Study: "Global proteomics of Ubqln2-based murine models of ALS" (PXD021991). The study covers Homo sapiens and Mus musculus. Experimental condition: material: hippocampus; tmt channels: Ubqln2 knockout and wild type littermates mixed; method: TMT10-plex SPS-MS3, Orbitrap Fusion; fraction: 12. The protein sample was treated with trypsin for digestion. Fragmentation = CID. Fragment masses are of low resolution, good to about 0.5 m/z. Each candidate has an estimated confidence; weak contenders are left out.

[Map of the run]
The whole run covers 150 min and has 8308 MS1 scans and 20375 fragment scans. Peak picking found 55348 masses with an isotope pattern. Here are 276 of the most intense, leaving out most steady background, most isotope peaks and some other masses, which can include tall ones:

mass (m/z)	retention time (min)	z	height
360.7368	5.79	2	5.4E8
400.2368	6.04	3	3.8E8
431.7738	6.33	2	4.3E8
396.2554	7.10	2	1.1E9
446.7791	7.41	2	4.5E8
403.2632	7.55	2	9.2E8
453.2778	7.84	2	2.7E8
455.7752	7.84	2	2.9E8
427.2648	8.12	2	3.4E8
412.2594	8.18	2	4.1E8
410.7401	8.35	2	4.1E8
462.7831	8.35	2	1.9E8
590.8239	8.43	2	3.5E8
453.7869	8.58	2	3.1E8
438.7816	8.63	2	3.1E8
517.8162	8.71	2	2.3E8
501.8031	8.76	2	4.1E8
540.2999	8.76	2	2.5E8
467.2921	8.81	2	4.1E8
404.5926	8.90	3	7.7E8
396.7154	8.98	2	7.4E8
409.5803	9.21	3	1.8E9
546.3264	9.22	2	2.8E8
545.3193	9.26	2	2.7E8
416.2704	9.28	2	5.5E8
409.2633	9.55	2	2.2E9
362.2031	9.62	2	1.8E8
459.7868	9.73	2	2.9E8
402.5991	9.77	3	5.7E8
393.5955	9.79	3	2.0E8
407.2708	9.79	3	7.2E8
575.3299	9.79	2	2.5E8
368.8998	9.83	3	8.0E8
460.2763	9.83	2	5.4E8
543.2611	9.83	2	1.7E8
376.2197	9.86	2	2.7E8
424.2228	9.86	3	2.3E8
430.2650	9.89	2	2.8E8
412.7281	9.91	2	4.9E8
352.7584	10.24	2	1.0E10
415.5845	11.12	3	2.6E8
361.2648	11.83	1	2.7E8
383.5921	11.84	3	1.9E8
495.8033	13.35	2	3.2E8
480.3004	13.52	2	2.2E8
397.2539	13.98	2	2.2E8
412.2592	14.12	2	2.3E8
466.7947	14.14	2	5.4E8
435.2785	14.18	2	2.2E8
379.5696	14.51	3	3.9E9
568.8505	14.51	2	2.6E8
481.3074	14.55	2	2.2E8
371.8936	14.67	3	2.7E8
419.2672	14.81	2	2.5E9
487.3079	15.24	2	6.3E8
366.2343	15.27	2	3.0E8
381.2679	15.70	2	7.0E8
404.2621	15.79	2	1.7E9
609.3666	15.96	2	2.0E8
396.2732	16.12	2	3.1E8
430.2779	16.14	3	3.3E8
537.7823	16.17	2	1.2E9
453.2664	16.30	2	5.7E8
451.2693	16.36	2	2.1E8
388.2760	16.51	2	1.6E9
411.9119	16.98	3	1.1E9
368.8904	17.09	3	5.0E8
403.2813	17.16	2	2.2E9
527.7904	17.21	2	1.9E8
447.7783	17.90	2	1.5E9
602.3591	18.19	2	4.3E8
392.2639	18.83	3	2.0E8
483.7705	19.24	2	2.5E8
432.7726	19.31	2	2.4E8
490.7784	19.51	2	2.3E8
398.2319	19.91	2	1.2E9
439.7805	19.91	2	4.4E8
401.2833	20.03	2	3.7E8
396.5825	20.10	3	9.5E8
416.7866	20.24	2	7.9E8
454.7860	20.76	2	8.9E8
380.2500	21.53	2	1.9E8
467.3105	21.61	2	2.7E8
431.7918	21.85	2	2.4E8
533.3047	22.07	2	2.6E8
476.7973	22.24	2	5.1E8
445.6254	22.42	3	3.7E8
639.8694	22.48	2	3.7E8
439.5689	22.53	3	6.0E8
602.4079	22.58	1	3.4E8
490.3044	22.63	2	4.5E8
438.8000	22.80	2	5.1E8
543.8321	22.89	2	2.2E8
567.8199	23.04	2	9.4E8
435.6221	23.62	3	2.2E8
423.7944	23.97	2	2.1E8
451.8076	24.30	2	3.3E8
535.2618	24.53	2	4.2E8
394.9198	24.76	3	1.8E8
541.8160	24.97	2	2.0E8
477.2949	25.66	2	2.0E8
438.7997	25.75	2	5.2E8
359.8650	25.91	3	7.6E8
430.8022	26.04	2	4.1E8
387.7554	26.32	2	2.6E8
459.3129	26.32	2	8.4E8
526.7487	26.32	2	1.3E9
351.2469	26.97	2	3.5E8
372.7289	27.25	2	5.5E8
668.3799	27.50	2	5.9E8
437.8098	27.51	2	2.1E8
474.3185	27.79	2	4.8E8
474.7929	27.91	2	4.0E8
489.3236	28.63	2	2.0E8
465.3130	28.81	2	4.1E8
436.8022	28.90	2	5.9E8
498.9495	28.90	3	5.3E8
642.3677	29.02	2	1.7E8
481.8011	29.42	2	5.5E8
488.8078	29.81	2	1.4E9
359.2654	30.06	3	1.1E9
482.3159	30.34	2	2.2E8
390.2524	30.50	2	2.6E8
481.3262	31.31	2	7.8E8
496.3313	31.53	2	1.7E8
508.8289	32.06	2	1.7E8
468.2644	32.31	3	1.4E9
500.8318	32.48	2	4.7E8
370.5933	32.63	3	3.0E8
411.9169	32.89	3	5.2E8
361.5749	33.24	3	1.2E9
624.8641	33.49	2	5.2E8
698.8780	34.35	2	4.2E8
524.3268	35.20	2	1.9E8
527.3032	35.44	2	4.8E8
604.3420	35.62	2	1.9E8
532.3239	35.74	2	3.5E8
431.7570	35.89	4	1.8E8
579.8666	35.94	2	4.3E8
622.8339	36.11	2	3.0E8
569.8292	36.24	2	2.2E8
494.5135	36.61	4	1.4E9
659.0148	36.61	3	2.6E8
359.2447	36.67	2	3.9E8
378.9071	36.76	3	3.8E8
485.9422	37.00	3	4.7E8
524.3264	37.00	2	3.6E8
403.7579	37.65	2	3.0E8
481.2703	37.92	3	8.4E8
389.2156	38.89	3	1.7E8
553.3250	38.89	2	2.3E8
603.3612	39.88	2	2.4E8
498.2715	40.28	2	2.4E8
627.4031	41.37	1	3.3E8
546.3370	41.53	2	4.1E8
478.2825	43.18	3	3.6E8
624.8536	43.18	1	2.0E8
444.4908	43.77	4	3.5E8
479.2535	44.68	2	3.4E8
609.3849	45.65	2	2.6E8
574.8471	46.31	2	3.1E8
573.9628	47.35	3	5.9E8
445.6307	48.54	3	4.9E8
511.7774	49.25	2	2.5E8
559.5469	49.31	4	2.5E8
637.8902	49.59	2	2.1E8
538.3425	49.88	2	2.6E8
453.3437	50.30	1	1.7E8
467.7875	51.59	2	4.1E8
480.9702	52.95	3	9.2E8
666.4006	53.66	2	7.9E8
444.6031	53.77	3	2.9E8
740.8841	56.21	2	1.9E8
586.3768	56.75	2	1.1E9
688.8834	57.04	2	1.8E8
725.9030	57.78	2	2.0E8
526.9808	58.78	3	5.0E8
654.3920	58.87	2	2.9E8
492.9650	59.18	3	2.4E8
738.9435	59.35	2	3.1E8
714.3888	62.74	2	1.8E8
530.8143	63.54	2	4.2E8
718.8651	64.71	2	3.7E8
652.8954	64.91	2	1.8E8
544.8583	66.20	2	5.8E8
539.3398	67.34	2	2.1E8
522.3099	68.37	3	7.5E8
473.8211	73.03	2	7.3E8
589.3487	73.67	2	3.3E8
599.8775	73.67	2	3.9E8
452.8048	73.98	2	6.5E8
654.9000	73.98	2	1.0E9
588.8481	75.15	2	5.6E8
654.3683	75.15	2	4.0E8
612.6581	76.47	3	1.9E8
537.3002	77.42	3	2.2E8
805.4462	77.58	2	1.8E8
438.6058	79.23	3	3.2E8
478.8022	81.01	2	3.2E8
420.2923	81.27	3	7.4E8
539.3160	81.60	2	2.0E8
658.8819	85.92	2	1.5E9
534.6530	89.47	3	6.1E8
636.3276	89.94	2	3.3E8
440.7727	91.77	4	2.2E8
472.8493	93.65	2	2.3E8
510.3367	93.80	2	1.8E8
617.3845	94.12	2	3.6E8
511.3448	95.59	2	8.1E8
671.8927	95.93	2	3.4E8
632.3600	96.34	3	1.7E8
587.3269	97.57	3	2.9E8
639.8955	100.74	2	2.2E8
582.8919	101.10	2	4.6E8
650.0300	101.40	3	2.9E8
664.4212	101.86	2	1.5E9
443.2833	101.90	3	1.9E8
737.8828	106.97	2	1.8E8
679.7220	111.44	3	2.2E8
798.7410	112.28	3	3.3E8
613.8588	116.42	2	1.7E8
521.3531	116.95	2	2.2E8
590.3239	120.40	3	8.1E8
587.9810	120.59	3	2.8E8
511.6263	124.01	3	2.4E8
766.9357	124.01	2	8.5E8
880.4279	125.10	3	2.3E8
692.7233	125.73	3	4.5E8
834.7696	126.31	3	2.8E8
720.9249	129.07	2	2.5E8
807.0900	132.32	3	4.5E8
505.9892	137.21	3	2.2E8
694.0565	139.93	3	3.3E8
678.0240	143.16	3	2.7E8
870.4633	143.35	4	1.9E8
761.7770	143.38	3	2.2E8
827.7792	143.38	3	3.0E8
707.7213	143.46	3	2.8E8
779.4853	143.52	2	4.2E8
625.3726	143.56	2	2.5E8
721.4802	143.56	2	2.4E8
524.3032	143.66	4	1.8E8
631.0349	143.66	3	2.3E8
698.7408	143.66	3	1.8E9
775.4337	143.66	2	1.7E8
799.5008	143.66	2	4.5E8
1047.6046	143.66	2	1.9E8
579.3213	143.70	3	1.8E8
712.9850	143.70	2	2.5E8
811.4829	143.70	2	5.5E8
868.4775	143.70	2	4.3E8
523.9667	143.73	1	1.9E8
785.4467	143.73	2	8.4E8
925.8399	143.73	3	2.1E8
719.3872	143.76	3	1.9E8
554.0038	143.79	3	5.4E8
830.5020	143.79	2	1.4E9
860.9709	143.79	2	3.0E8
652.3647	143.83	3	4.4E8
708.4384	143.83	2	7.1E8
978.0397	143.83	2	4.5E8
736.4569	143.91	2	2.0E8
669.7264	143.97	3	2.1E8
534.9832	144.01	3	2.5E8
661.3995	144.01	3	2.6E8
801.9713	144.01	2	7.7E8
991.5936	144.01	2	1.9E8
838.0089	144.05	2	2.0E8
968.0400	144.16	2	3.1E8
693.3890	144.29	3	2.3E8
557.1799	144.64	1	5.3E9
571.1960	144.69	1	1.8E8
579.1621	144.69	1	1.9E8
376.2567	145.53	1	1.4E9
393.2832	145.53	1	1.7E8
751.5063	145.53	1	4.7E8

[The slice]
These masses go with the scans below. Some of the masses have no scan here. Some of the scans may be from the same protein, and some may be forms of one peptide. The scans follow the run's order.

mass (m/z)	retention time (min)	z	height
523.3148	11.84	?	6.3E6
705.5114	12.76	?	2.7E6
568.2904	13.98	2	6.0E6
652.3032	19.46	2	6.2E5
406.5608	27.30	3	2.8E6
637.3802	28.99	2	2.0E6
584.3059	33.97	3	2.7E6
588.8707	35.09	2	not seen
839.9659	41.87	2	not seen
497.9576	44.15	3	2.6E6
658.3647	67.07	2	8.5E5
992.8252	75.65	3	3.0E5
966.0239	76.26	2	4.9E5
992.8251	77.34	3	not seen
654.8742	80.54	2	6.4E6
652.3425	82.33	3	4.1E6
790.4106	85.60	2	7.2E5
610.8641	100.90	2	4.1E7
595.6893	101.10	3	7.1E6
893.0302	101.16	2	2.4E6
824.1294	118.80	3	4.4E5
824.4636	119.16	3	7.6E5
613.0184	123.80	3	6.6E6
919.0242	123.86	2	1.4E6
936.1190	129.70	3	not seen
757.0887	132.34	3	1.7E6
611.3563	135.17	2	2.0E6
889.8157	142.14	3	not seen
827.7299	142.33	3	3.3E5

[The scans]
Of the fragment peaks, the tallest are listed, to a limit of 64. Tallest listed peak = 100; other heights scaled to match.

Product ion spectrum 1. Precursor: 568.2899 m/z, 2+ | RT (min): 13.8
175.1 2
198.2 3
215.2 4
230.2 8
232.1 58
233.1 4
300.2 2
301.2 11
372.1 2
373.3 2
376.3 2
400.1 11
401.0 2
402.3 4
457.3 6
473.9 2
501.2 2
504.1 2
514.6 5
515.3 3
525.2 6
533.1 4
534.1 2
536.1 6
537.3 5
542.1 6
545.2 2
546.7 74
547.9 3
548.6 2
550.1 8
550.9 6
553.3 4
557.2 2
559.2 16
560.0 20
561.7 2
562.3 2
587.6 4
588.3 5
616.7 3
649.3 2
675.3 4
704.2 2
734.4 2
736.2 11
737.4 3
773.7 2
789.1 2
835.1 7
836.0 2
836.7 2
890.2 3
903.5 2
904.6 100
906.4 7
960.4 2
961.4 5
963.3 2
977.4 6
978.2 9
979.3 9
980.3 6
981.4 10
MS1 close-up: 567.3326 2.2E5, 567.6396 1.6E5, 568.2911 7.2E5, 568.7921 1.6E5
Peptide: (+229.16)-AVGMSNDGR (prob. 0.99)
Assignments: 904.6: b7, 232.1: y2, 559.2: precursor-H2O(2+), 400.1: b2, 301.2: b1, 736.2: y7, 457.3: b3, 588.3: b4, 961.4: b8, 675.3: b5, 215.2: y2-NH3, 737.4: y7+i, 401.0: b2+i

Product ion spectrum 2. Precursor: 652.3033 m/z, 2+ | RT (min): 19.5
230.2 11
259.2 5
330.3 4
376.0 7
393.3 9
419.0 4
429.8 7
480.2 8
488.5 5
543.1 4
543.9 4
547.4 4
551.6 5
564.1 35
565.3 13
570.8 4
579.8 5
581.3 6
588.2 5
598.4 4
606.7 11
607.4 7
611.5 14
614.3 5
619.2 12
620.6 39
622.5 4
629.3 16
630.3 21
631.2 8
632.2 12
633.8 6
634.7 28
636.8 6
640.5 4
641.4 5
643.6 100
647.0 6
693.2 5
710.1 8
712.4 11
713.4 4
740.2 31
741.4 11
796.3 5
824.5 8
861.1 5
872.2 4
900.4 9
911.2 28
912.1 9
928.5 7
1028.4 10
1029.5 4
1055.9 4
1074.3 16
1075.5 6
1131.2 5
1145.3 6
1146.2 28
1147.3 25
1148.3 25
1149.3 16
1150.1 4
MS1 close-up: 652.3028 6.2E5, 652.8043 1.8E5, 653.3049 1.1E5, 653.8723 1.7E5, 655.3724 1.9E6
Peptide: (+229.16)-YSMEC(+57.02)QTR (prob. 0.99)
Assignments: 643.6: precursor-H2O(2+), 564.1: y4, 740.2: b4, 911.2: y7, 611.5: b3, 565.3: y4+i, 712.4: a4, 741.4: b4+i, 1028.4: b6, 393.3: b1, 900.4: b5, 912.1: y7+i, 480.2: b2, 693.2: y5, 259.2: y2-NH3, 1029.5: b6+i

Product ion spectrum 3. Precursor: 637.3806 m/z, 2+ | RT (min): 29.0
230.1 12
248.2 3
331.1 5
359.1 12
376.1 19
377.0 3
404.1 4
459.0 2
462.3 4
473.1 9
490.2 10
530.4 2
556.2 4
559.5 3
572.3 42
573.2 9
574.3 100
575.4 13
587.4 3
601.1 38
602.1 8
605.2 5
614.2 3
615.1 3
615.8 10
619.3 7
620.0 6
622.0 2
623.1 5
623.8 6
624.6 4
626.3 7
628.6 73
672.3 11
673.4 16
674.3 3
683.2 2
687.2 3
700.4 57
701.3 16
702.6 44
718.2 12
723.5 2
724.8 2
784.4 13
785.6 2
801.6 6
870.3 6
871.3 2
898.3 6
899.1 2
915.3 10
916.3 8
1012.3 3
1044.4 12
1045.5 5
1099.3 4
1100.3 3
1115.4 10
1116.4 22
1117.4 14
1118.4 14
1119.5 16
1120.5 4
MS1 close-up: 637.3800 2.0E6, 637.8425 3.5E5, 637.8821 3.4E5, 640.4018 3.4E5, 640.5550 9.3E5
Peptide: (+229.16)-ENQVPTK(+229.16) (prob. 0.95)
Assignments: 574.3: y3, 628.6: precursor-H2O(2+), 700.4: b4, 601.1: b3, 376.1: y1, 673.4: y4, 701.3: b4+i, 784.4: y5-NH3, 575.4: y3+i, 359.1: b1, 915.3: y6, 473.1: b2, 602.1: b3+i, 898.3: b6, 331.1: a1, 556.2: y3-H2O, 377.0: y1+i, 674.3: y4+i, 683.2: b4-NH3, 899.1: b6+i

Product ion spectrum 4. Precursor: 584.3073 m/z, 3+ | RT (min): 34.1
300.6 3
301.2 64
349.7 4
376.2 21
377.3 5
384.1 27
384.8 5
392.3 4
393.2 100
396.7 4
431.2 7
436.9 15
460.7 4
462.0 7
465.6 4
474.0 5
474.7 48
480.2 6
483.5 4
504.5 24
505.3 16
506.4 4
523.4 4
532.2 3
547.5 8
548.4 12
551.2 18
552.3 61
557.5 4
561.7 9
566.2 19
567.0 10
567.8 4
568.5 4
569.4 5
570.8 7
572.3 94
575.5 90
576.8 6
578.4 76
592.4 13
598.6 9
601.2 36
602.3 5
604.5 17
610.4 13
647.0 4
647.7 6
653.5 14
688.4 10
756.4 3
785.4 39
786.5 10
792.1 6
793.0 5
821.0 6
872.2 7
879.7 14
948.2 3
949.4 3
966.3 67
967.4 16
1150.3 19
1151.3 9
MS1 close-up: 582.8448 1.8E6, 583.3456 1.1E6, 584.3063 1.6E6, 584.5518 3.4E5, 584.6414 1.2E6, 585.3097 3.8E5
Peptide: (+229.16)-SQESMSSPSPQK(+229.16) (prob. 0.99)
Assignments: 393.2: y5(2+), 575.5: b9(2+), 578.4: precursor-H2O(3+), 966.3: b7, 301.2: y3(2+), 474.7: b7-H2O(2+), 785.4: y5, 601.2: y3, 504.5: y2, 376.2: y1, 1150.3: b9, 967.4: b7+i, 436.9: y6(2+), 653.5: y10(2+), 786.5: y5+i, 688.4: y4, 567.0: b9-H2O(2+), 1151.3: b9+i, 431.2: b6-H2O(2+), 792.1: b5, 480.2: y7(2+), 602.3: y3+i, 377.3: y1+i, 532.2: b8(2+)

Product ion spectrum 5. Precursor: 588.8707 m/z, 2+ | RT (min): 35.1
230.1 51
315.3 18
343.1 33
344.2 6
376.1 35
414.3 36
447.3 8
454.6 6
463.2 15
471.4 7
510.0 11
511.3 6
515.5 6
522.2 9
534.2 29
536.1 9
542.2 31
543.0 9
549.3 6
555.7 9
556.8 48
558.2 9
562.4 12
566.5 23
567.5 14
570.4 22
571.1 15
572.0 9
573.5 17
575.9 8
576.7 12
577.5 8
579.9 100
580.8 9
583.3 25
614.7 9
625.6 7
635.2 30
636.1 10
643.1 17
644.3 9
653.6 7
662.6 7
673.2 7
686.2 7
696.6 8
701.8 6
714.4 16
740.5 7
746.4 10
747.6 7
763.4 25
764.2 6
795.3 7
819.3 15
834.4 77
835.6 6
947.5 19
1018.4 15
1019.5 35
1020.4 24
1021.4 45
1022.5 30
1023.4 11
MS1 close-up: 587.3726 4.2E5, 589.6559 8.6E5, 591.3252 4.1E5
Peptide: (+229.16)-LAQTASK(+229.16) (prob. 0.99)
Assignments: 579.9: precursor-H2O(2+), 834.4: y6, 414.3: b2, 376.1: y1, 343.1: b1, 542.2: b3, 635.2: y4, 534.2: y3, 763.4: y5, 315.3: a1, 643.1: b4, 714.4: b5, 463.2: y2, 636.1: y4+i, 746.4: y5-NH3, 644.3: b4+i, 764.2: y5+i

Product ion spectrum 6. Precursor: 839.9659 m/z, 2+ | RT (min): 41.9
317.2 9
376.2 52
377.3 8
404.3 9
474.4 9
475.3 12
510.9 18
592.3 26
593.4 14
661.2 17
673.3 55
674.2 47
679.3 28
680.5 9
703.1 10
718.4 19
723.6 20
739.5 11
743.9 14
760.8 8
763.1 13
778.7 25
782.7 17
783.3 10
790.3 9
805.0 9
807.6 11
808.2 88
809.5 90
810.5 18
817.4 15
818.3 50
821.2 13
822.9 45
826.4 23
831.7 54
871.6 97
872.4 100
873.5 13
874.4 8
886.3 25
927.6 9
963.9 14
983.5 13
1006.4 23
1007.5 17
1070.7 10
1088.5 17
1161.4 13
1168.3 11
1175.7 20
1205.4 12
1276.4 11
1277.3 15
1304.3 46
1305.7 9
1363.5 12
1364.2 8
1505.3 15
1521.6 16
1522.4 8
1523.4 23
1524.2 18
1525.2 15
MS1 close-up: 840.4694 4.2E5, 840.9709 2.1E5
Peptide: (+229.16)-SSTSSEPTPTVK(+229.16) (prob. 0.99)
Assignments: 871.6: y6, 808.2: b6, 673.3: y4, 376.2: y1 or a2, 679.3: b5, 592.3: b4, 1006.4: b8, 661.2: b5-H2O, 1007.5: b8+i, 983.5: y7-NH3, 475.3: y2, 317.2: b1, 790.3: b6-H2O, 680.5: b5+i

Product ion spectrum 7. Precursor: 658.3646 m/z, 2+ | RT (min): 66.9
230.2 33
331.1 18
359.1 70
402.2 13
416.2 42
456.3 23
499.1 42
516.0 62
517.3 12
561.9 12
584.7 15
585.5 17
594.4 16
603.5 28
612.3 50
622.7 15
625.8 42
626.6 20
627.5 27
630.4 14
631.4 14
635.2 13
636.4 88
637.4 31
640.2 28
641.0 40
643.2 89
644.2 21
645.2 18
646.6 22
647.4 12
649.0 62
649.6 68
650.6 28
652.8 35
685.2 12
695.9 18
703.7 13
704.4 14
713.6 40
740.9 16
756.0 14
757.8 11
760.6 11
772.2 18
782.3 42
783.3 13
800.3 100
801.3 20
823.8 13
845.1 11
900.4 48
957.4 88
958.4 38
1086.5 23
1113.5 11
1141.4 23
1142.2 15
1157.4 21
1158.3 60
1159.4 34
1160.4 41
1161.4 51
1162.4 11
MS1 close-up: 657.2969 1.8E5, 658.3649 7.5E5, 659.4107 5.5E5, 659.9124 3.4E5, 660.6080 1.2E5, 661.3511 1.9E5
Peptide: (+229.16)-EGPVTSPPFR (prob. 0.99)
Assignments: 800.3: b6, 957.4: y9, 359.1: b1, 649.6: precursor-H2O(2+), 516.0: y4, 612.3: b4, 900.4: y8, 416.2: b2, 782.3: b6-H2O, 958.4: y9+i, 603.5: y5, 1141.4: b9, 801.3: b6+i, 331.1: a1, 594.4: b4-H2O, 1142.2: b9+i, 704.4: y6, 783.3: b6-H2O+i, 402.2: y3-NH3 or y7(2+)

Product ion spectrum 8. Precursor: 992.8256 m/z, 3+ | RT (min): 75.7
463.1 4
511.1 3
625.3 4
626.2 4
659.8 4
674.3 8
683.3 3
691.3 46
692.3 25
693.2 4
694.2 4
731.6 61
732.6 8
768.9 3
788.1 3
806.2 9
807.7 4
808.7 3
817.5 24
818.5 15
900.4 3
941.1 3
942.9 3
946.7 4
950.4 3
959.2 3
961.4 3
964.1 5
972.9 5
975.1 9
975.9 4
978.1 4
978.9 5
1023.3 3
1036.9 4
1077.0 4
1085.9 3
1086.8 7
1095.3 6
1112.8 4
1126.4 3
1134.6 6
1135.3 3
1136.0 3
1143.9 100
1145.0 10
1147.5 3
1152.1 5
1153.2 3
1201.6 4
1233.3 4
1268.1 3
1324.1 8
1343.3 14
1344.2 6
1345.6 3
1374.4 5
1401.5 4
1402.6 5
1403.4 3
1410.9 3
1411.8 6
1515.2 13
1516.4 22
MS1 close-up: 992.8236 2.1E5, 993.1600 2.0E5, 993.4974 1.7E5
Peptide: (+229.16)-TLTENYAARPDGDYTSSVN(+0.98)GGNSK(+229.16) (prob. 0.95)
Assignments: 1143.9: b19(2+), 731.6: b11(2+), 691.3: y5, 692.3: y5+i, 817.5: b13(2+), 1343.3: y11, 806.2: y6, 1324.1: y23(2+), 1344.2: y11+i, 1152.1: y20(2+), 978.1: y17(2+), 463.1: y2

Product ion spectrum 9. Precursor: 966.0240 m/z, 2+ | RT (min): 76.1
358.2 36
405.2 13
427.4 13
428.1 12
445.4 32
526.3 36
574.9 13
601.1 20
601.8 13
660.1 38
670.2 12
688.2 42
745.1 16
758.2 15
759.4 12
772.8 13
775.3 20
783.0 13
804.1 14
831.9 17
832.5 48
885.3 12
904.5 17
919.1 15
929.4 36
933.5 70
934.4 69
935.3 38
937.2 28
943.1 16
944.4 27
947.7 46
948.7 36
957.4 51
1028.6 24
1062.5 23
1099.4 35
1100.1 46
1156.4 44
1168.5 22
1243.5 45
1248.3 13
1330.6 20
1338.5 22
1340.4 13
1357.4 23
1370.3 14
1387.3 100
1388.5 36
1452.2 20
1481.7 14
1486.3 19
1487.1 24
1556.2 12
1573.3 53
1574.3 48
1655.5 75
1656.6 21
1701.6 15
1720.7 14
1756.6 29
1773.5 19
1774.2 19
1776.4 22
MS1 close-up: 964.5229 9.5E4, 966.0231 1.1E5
Peptide: (+229.16)-QSVGSGSPVQTVGLETR (prob. 0.99)
Assignments: 1387.3: y14, 1655.5: b15, 1573.3: y16, 1574.3: y16+i, 832.5: b7, 1243.5: y12, 1156.4: b10, 688.2: b5, 1388.5: y14+i, 358.2: b1, 929.4: b8, 1099.4: y10, 445.4: b2, 1756.6: b16, 1028.6: b9, 1168.5: y11-H2O, 1338.5: b12-H2O, 1656.6: b15+i, 775.3: y7, 1330.6: y13, 601.1: b4, 745.1: b6, 758.2: y7-NH3, 574.9: y5, 405.2: y3, 670.2: b5-H2O, 428.1: b2-NH3, 885.3: y8-H2O

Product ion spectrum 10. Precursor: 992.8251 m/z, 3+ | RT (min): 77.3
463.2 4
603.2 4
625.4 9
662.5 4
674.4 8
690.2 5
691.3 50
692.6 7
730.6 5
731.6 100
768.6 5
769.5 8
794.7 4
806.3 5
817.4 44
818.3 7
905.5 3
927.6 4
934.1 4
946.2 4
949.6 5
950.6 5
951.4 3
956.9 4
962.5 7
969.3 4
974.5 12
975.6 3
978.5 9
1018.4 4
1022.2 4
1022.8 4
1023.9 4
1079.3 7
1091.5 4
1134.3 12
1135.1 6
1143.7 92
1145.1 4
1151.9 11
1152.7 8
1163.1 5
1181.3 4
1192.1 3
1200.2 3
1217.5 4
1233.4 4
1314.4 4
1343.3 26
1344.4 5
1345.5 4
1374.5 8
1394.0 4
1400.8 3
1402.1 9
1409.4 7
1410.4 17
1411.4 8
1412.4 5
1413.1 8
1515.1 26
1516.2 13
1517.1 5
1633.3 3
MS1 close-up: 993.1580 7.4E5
Peptide: (+229.16)-TLTENYAARPDGDYTSSVN(+0.98)GGNSK(+229.16) (prob. 0.30)
Assignments: 731.6: b11(2+), 1143.7: b19(2+), 691.3: y5, 817.4: b13(2+), 1134.3: b19-H2O(2+), 974.5: y8-H2O, 1151.9: y20(2+), 625.4: b9(2+), 806.3: y6, 949.6: b15(2+), 463.2: y2, 905.5: y7, 975.6: y8-H2O+i

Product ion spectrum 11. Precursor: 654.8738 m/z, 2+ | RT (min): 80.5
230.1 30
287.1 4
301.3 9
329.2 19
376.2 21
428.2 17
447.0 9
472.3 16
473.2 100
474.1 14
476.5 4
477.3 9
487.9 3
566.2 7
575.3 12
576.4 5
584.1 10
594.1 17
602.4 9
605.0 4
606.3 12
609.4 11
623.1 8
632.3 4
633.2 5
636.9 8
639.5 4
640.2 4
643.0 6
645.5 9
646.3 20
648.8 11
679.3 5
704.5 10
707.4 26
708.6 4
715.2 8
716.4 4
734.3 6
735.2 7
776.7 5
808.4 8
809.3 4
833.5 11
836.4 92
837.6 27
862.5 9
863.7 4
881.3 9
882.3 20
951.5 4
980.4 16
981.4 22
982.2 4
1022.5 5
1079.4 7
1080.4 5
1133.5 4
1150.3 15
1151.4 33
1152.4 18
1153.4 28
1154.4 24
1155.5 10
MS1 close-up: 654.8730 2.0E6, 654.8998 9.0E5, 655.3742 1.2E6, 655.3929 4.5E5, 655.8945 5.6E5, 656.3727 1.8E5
Peptide: (+229.16)-GC(+57.02)FLEPK(+229.16) (prob. 0.99)
Assignments: 473.2: y2, 836.4: b5, 707.4: b4, 376.2: y1, 594.1: b3, 474.1: y2+i, 862.5: y5, 447.0: b2, 602.4: y3, 715.2: y4, 808.4: a5, 566.2: a3, 679.3: a4, 1022.5: y6, 287.1: b1, 708.6: b4+i, 716.4: y4+i

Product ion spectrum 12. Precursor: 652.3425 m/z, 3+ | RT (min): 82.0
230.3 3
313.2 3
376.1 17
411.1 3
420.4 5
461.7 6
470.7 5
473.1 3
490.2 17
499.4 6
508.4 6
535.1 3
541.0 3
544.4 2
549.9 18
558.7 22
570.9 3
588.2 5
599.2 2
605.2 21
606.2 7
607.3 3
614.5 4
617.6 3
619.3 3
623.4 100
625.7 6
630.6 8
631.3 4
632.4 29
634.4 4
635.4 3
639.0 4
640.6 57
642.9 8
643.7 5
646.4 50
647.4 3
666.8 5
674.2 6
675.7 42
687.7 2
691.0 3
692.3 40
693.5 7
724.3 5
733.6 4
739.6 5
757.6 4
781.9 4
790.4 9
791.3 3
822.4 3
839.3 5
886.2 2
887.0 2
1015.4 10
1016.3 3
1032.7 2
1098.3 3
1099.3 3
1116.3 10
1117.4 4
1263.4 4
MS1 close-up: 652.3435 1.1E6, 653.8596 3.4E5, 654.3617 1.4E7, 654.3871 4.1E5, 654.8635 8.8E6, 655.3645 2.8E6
Peptide: (+229.16)-VNVNTEETFSDNK(+229.16) (prob. 0.99)
Assignments: 623.4: b9-H2O(2+), 646.4: precursor-H2O(3+), 675.7: b10(2+), 692.3: y4, 632.4: b9(2+), 558.7: b8(2+), 605.2: y3, 549.9: b8-H2O(2+), 490.2: y2, 376.1: y1, 1116.3: b8, 1015.4: b7, 790.4: b12(2+), 606.2: y3+i, 693.5: y4+i, 674.2: y4-H2O, 839.3: y5, 470.7: y6(2+), 588.2: y3-NH3, 1117.4: b8+i, 1263.4: b9, 1016.3: b7+i, 535.1: y7(2+)

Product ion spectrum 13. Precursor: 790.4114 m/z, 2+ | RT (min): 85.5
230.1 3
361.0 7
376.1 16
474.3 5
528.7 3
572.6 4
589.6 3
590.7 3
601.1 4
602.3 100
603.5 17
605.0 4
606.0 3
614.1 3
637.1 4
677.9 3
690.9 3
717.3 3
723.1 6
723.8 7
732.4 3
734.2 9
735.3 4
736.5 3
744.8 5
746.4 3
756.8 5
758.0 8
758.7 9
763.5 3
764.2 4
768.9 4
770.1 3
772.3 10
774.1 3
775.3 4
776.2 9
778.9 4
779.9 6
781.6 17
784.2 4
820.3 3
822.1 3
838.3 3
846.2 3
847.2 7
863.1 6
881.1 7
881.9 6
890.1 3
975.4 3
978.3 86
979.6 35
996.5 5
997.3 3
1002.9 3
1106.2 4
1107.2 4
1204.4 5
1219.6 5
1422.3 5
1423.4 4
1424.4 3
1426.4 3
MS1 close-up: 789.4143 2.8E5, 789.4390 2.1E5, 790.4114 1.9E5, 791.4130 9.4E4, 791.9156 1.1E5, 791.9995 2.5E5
Peptide: (+229.16)-MLMEEDPEK(+229.16) (prob. 0.99)
Assignments: 602.3: y3, 978.3: b6, 781.6: precursor-H2O(2+), 376.1: y1, 734.2: b4, 361.0: b1, 1219.6: y8, 474.3: b2, 1204.4: b8, 1106.2: y7, 735.3: b4+i, 1107.2: y7+i, 975.4: y6, 717.3: y4

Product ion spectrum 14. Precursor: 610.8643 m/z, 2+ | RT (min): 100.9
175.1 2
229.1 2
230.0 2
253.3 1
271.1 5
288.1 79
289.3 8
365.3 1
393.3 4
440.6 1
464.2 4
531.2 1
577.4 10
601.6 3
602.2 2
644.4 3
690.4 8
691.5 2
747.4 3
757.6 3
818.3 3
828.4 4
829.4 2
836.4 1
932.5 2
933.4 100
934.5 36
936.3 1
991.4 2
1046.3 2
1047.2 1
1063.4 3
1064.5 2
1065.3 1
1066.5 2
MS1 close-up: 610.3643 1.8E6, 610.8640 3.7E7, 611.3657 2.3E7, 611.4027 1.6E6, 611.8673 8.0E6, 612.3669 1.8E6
Peptide: (+229.16)-YAIIGADLR (prob. 0.99)
Assignments: 933.4: b7, 288.1: y2, 934.5: b7+i, 577.4: b3, 690.4: b4, 271.1: y2-NH3, 393.3: b1, 828.4: y8, 464.2: b2, 818.3: b6, 747.4: b5, 757.6: y7, 644.4: y6, 829.4: y8+i, 691.5: b4+i

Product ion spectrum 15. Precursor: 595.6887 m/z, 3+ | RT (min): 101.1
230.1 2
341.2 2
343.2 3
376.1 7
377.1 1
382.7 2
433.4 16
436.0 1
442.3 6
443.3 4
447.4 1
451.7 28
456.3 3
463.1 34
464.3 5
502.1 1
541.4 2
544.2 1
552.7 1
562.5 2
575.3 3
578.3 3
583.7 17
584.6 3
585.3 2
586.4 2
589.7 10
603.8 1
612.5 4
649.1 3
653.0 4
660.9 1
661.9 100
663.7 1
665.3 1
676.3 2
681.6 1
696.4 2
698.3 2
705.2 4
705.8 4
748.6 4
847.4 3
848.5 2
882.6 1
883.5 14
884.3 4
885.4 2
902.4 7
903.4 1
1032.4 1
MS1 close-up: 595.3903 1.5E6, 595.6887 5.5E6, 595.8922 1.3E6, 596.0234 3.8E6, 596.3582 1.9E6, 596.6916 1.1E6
Peptide: (+229.16)-LLPQTTPENVSK(+229.16) (prob. 0.99)
Assignments: 661.9: b10(2+), 463.1: y2, 451.7: y6(2+), 433.4: b6-H2O(2+), 883.5: b6, 589.7: precursor-H2O(3+), 376.1: y1, 902.4: y6, 442.3: b6(2+), 464.3: y2+i, 884.3: b6+i, 612.5: b9(2+), 653.0: b10-H2O(2+), 456.3: b2, 343.2: b1, 562.5: y3, 903.4: y6+i, 377.1: y1+i

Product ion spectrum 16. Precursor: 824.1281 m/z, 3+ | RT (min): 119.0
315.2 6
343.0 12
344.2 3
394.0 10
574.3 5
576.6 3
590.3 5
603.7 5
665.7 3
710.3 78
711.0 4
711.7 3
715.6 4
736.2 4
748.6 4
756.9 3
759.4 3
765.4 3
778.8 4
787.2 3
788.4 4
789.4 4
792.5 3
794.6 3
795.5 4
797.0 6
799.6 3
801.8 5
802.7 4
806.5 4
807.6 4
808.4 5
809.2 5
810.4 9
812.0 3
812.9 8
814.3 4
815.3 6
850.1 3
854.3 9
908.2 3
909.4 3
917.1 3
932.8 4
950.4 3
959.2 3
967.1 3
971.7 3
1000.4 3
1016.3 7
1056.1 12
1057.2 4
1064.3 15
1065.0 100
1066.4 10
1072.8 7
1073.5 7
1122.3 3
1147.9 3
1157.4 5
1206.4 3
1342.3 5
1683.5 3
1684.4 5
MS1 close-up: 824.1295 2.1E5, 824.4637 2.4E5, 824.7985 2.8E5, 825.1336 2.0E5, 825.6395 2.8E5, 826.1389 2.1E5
Peptide: (+229.16)-LPPNLSPTIEYNDGRPTK(+229.16) (prob. 0.60)
Assignments: 1065.0: y17(2+), 710.3: y17(3+), 343.0: b1, 394.0: y5(2+), 810.4: y12(2+), 854.3: y13(2+), 315.2: a1, 590.3: y8(2+), 574.3: y3

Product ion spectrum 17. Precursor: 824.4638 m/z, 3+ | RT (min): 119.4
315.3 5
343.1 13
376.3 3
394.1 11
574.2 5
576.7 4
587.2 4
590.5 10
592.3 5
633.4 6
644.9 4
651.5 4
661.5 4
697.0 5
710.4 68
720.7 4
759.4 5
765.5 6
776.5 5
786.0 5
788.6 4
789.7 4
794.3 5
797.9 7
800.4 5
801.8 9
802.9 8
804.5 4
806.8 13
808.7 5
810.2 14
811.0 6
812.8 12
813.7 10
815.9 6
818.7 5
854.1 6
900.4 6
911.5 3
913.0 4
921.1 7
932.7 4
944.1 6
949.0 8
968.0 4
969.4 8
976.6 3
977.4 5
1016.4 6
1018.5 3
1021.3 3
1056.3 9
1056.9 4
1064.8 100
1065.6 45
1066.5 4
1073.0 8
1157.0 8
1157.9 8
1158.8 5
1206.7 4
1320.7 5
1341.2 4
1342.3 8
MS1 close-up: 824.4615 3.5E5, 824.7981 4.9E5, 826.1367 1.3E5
Peptide: (+229.16)-LPPNLSPTIEYNDGRPTK(+229.16) selected as M+1 (prob. 0.99)
Assignments: 1064.8: y17(2+), 710.4: y17(3+), 810.2: y12(2+), 343.1: b1, 590.5: y8(2+), 801.8: y12-H2O(2+) or y12-NH3(2+), 949.0: b15(2+), 854.1: y13(2+), 633.4: b4-H2O, 315.3: a1, 651.5: b4, 376.3: y1

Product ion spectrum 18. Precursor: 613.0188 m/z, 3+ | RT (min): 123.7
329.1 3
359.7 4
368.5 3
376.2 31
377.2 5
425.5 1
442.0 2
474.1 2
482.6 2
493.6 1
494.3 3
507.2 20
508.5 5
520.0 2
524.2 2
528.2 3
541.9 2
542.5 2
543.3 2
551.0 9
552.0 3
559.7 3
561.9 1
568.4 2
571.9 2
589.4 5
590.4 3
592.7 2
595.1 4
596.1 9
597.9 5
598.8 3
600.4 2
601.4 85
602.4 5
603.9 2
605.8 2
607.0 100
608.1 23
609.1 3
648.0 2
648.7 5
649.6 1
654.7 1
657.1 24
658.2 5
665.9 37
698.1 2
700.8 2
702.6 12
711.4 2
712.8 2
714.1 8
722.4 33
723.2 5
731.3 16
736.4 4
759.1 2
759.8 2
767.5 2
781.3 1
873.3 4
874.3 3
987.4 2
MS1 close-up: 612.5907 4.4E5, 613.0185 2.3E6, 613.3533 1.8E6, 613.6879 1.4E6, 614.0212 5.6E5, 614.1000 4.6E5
Peptide: (+229.16)-VIFLGNNNQTMK(+229.16) (prob. 0.99)
Assignments: 607.0: precursor-H2O(3+), 665.9: b10(2+), 722.4: b11-H2O(2+), 376.2: y1, 507.2: y2, 731.3: b11(2+) or a5, 702.6: b4, 551.0: b8(2+), 377.2: y1+i, 589.4: b3, 736.4: y4, 873.3: b6, 494.3: b7(2+), 329.1: b1, 987.4: b7

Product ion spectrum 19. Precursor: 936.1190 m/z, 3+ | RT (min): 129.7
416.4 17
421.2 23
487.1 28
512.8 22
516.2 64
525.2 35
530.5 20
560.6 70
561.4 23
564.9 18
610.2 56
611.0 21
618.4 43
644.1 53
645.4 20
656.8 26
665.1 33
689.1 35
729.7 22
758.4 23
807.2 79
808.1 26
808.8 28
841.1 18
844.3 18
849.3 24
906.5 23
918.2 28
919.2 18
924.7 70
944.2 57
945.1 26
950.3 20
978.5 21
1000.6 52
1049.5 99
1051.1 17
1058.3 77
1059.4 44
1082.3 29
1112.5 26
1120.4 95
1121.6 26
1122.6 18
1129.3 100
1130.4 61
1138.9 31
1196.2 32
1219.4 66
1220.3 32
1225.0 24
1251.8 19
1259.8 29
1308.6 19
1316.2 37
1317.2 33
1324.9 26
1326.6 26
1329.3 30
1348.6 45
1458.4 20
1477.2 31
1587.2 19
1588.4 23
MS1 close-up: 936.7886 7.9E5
Peptide: (+229.16)-EGAMAC(+57.02)TVAVEESIANHYNNQIR (prob. 0.99)
Assignments: 1129.3: y9, 1049.5: b8, 1120.4: b9, 807.2: y6, 1058.3: y8, 1219.4: b10, 1130.4: y9+i, 944.2: y7, 644.1: y5, 1000.6: b17(2+), 1348.6: b11, 1316.2: b22(2+), 689.1: b5, 665.1: y11(2+), 1220.3: b10+i, 1196.2: y21(2+) or b20(2+), 1138.9: b19(2+), 1329.3: y11, 1259.8: b21(2+), 1082.3: b18(2+), 487.1: b3, 945.1: y7+i, 808.1: y6+i, 1121.6: b9+i, 1225.0: y22(2+), 849.3: b6, 729.7: y12(2+), 1458.4: y12, 950.3: b7, 844.3: y14(2+)

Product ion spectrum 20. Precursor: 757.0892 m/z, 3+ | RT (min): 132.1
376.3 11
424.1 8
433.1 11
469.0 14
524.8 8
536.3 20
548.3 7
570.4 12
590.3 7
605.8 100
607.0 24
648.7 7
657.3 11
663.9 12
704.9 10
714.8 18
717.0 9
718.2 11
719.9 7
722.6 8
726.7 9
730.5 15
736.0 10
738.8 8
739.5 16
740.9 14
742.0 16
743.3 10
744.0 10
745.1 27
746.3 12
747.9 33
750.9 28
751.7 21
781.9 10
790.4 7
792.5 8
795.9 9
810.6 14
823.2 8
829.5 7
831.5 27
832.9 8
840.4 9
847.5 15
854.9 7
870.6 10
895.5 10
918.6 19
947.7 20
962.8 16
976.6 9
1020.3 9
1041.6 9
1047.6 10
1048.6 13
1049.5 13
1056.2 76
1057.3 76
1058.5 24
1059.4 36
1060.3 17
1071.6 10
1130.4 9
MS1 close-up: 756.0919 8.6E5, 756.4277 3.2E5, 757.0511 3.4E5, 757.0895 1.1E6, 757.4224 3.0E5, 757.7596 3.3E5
Peptide: (+229.16)-DMNQILDAYENK(+229.16)K(+229.16) (prob. 0.99)
Assignments: 605.8: y6(2+), 1059.4: b7, 831.5: b5 or y10-H2O(2+), 947.7: b12(2+), 1060.3: b7+i, 847.5: y3, 570.4: y5(2+), 718.2: b4, 376.3: y1, 1130.4: b8, 976.6: y4, 840.4: y10(2+), 590.3: b3, 829.5: y3-H2O, 719.9: y8(2+)

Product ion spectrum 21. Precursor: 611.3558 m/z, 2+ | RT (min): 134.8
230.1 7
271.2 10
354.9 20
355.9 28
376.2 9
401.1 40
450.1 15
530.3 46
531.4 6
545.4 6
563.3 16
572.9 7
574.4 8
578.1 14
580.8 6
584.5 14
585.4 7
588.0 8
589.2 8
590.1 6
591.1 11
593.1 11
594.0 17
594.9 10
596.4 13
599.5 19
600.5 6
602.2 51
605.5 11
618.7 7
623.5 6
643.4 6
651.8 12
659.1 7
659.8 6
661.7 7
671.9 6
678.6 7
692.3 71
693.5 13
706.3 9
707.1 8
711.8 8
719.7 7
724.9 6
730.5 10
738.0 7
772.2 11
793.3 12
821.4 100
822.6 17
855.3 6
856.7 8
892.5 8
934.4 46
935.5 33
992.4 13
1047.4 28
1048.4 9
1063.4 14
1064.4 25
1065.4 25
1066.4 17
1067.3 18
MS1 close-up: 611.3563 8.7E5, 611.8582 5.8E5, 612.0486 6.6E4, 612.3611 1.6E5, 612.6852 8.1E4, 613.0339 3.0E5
Peptide: (+229.16)-GYLEELLR (prob. 0.99)
Assignments: 821.4: b5, 692.3: b4, 602.2: precursor-H2O(2+), 530.3: y4, 934.4: b6, 401.1: y3, 1047.4: b7, 822.6: b5+i, 563.3: b3, 450.1: b2, 772.2: y6, 1048.4: b7+i, 659.1: y5, 545.4: b3-H2O, 531.4: y4+i

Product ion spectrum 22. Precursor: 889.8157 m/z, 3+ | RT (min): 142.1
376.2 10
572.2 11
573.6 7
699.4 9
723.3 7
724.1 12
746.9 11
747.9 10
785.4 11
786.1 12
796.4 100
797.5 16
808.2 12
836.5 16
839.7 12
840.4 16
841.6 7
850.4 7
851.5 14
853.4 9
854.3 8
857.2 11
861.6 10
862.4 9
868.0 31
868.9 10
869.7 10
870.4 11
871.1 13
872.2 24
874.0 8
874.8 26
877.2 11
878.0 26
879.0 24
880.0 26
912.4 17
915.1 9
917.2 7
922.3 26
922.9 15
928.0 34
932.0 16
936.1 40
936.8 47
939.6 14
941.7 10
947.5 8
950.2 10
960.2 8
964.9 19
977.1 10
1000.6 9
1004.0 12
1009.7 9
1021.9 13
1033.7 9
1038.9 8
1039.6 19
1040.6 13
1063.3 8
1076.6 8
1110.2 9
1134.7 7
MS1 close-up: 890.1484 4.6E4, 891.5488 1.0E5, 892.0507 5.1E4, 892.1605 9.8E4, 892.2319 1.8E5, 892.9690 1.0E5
Peptide: (+229.16)-FIQENVFSAANHNGLPPPEK(+229.16) (prob. 0.90)
Assignments: 796.4: y5, 936.8: b15(2+), 880.0: b14(2+), 797.5: y5+i, 851.5: b13(2+), 861.6: b5, 376.2: y1, 1033.7: b17(2+), 699.4: y4

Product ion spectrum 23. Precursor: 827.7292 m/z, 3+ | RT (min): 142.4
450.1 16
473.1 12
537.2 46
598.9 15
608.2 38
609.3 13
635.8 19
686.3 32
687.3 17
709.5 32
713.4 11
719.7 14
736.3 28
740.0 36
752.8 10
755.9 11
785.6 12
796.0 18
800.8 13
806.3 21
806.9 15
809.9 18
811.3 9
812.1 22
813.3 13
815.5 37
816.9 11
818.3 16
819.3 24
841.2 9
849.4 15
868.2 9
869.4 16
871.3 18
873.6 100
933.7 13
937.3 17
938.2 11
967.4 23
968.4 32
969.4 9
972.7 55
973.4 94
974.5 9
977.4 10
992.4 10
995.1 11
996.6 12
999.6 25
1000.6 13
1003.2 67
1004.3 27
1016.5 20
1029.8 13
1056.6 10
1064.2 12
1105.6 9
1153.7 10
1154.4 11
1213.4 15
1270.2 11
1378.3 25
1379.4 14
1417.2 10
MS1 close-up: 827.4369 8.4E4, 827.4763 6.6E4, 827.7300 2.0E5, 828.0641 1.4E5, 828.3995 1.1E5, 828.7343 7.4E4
Peptide: (+229.16)-DC(+57.02)FSTYPLGFSQLQASQM(+15.99)R (prob. 0.99)
Assignments: 873.6: b13(2+), 973.4: b15(2+), 1003.2: b6, 537.2: y4, 608.2: y5, 740.0: y13(2+), 709.5: b10(2+), 736.3: y6, 1004.3: b6+i, 1016.5: b16(2+), 635.8: b9(2+), 937.3: b14(2+), 450.1: y3, 1213.4: b8, 849.4: y7, 609.3: y5+i, 816.9: b12(2+), 1154.4: b18(2+), 752.8: b11(2+), 977.4: y8

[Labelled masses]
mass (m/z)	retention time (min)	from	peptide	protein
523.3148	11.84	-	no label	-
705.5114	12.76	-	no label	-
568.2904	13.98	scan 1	(+229.16)-AVGMSNDGR	Wnk1
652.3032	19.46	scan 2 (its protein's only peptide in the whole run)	(+229.16)-YSMEC(+57.02)QTR	Ccdc141 (rests on one peptide)
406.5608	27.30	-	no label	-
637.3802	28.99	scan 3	(+229.16)-ENQVPTK(+229.16)	Apc
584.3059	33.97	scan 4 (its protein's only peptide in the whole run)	(+229.16)-SQESMSSPSPQK(+229.16)	Usp31 (rests on one peptide)
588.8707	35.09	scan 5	(+229.16)-LAQTASK(+229.16)	Apc (or a close relative)
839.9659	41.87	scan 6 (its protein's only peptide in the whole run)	(+229.16)-SSTSSEPTPTVK(+229.16)	Specc1l (rests on one peptide)
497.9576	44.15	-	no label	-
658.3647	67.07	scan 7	(+229.16)-EGPVTSPPFR	Wnk1
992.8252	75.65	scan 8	(+229.16)-TLTENYAARPDGDYTSSVN(+0.98)GGNSK(+229.16)	Zc2hc1a
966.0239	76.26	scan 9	(+229.16)-QSVGSGSPVQTVGLETR	Apc
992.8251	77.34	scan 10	(+229.16)-TLTENYAARPDGDYTSSVN(+0.98)GGNSK(+229.16) (only a guess)	Zc2hc1a, if the peptide is right
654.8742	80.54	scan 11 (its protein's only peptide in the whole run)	(+229.16)-GC(+57.02)FLEPK(+229.16)	Gpcpd1 (rests on one peptide)
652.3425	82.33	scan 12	(+229.16)-VNVNTEETFSDNK(+229.16)	Apc
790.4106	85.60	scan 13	(+229.16)-MLMEEDPEK(+229.16)	Coq7
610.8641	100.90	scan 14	(+229.16)-YAIIGADLR	Lcmt1
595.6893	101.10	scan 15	(+229.16)-LLPQTTPENVSK(+229.16)	Mical3
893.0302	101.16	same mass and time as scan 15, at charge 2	(+229.16)-LLPQTTPENVSK(+229.16)	Mical3
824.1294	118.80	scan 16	(+229.16)-LPPNLSPTIEYNDGRPTK(+229.16) (uncertain)	Apc, if the peptide is right
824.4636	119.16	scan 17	(+229.16)-LPPNLSPTIEYNDGRPTK(+229.16) selected as M+1	Apc
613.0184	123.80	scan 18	(+229.16)-VIFLGNNNQTMK(+229.16)	Dock4
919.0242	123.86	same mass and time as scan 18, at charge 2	(+229.16)-VIFLGNNNQTMK(+229.16)	Dock4
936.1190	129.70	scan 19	(+229.16)-EGAMAC(+57.02)TVAVEESIANHYNNQIR	Coq7
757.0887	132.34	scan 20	(+229.16)-DMNQILDAYENK(+229.16)K(+229.16)	Wars1
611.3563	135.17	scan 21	(+229.16)-GYLEELLR	Rundc3b (or a close relative)
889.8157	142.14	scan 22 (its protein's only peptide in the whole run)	(+229.16)-FIQENVFSAANHNGLPPPEK(+229.16)	Umps (rests on one peptide)
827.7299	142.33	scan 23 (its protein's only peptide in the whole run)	(+229.16)-DC(+57.02)FSTYPLGFSQLQASQM(+15.99)R	Letmd1 (rests on one peptide)

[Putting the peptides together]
- Scans 1 and 7: 2 peptides of Serine/threonine-protein kinase WNK1 (Wnk1, P83741). These scans cover residues 211-219 and 1968-1977 of its 2377 residues.
- Scans 3, 5, 9, 12 and 17: 5 peptides of Adenomatous polyposis coli protein (Apc, Q61315). These scans cover residues 1592-1598, 1795-1807, 2507-2524, 2603-2609 and 2707-2723 of its 2845 residues. 1 of the peptides could also come from a close relative. Scan 16 may belong here too.
- Scans 13 and 19: 2 peptides of NADPH-dependent 3-demethoxyubiquinone 3-hydroxylase, mitochondrial (Coq7, P97478). These scans cover residues 132-163 of its 217 residues.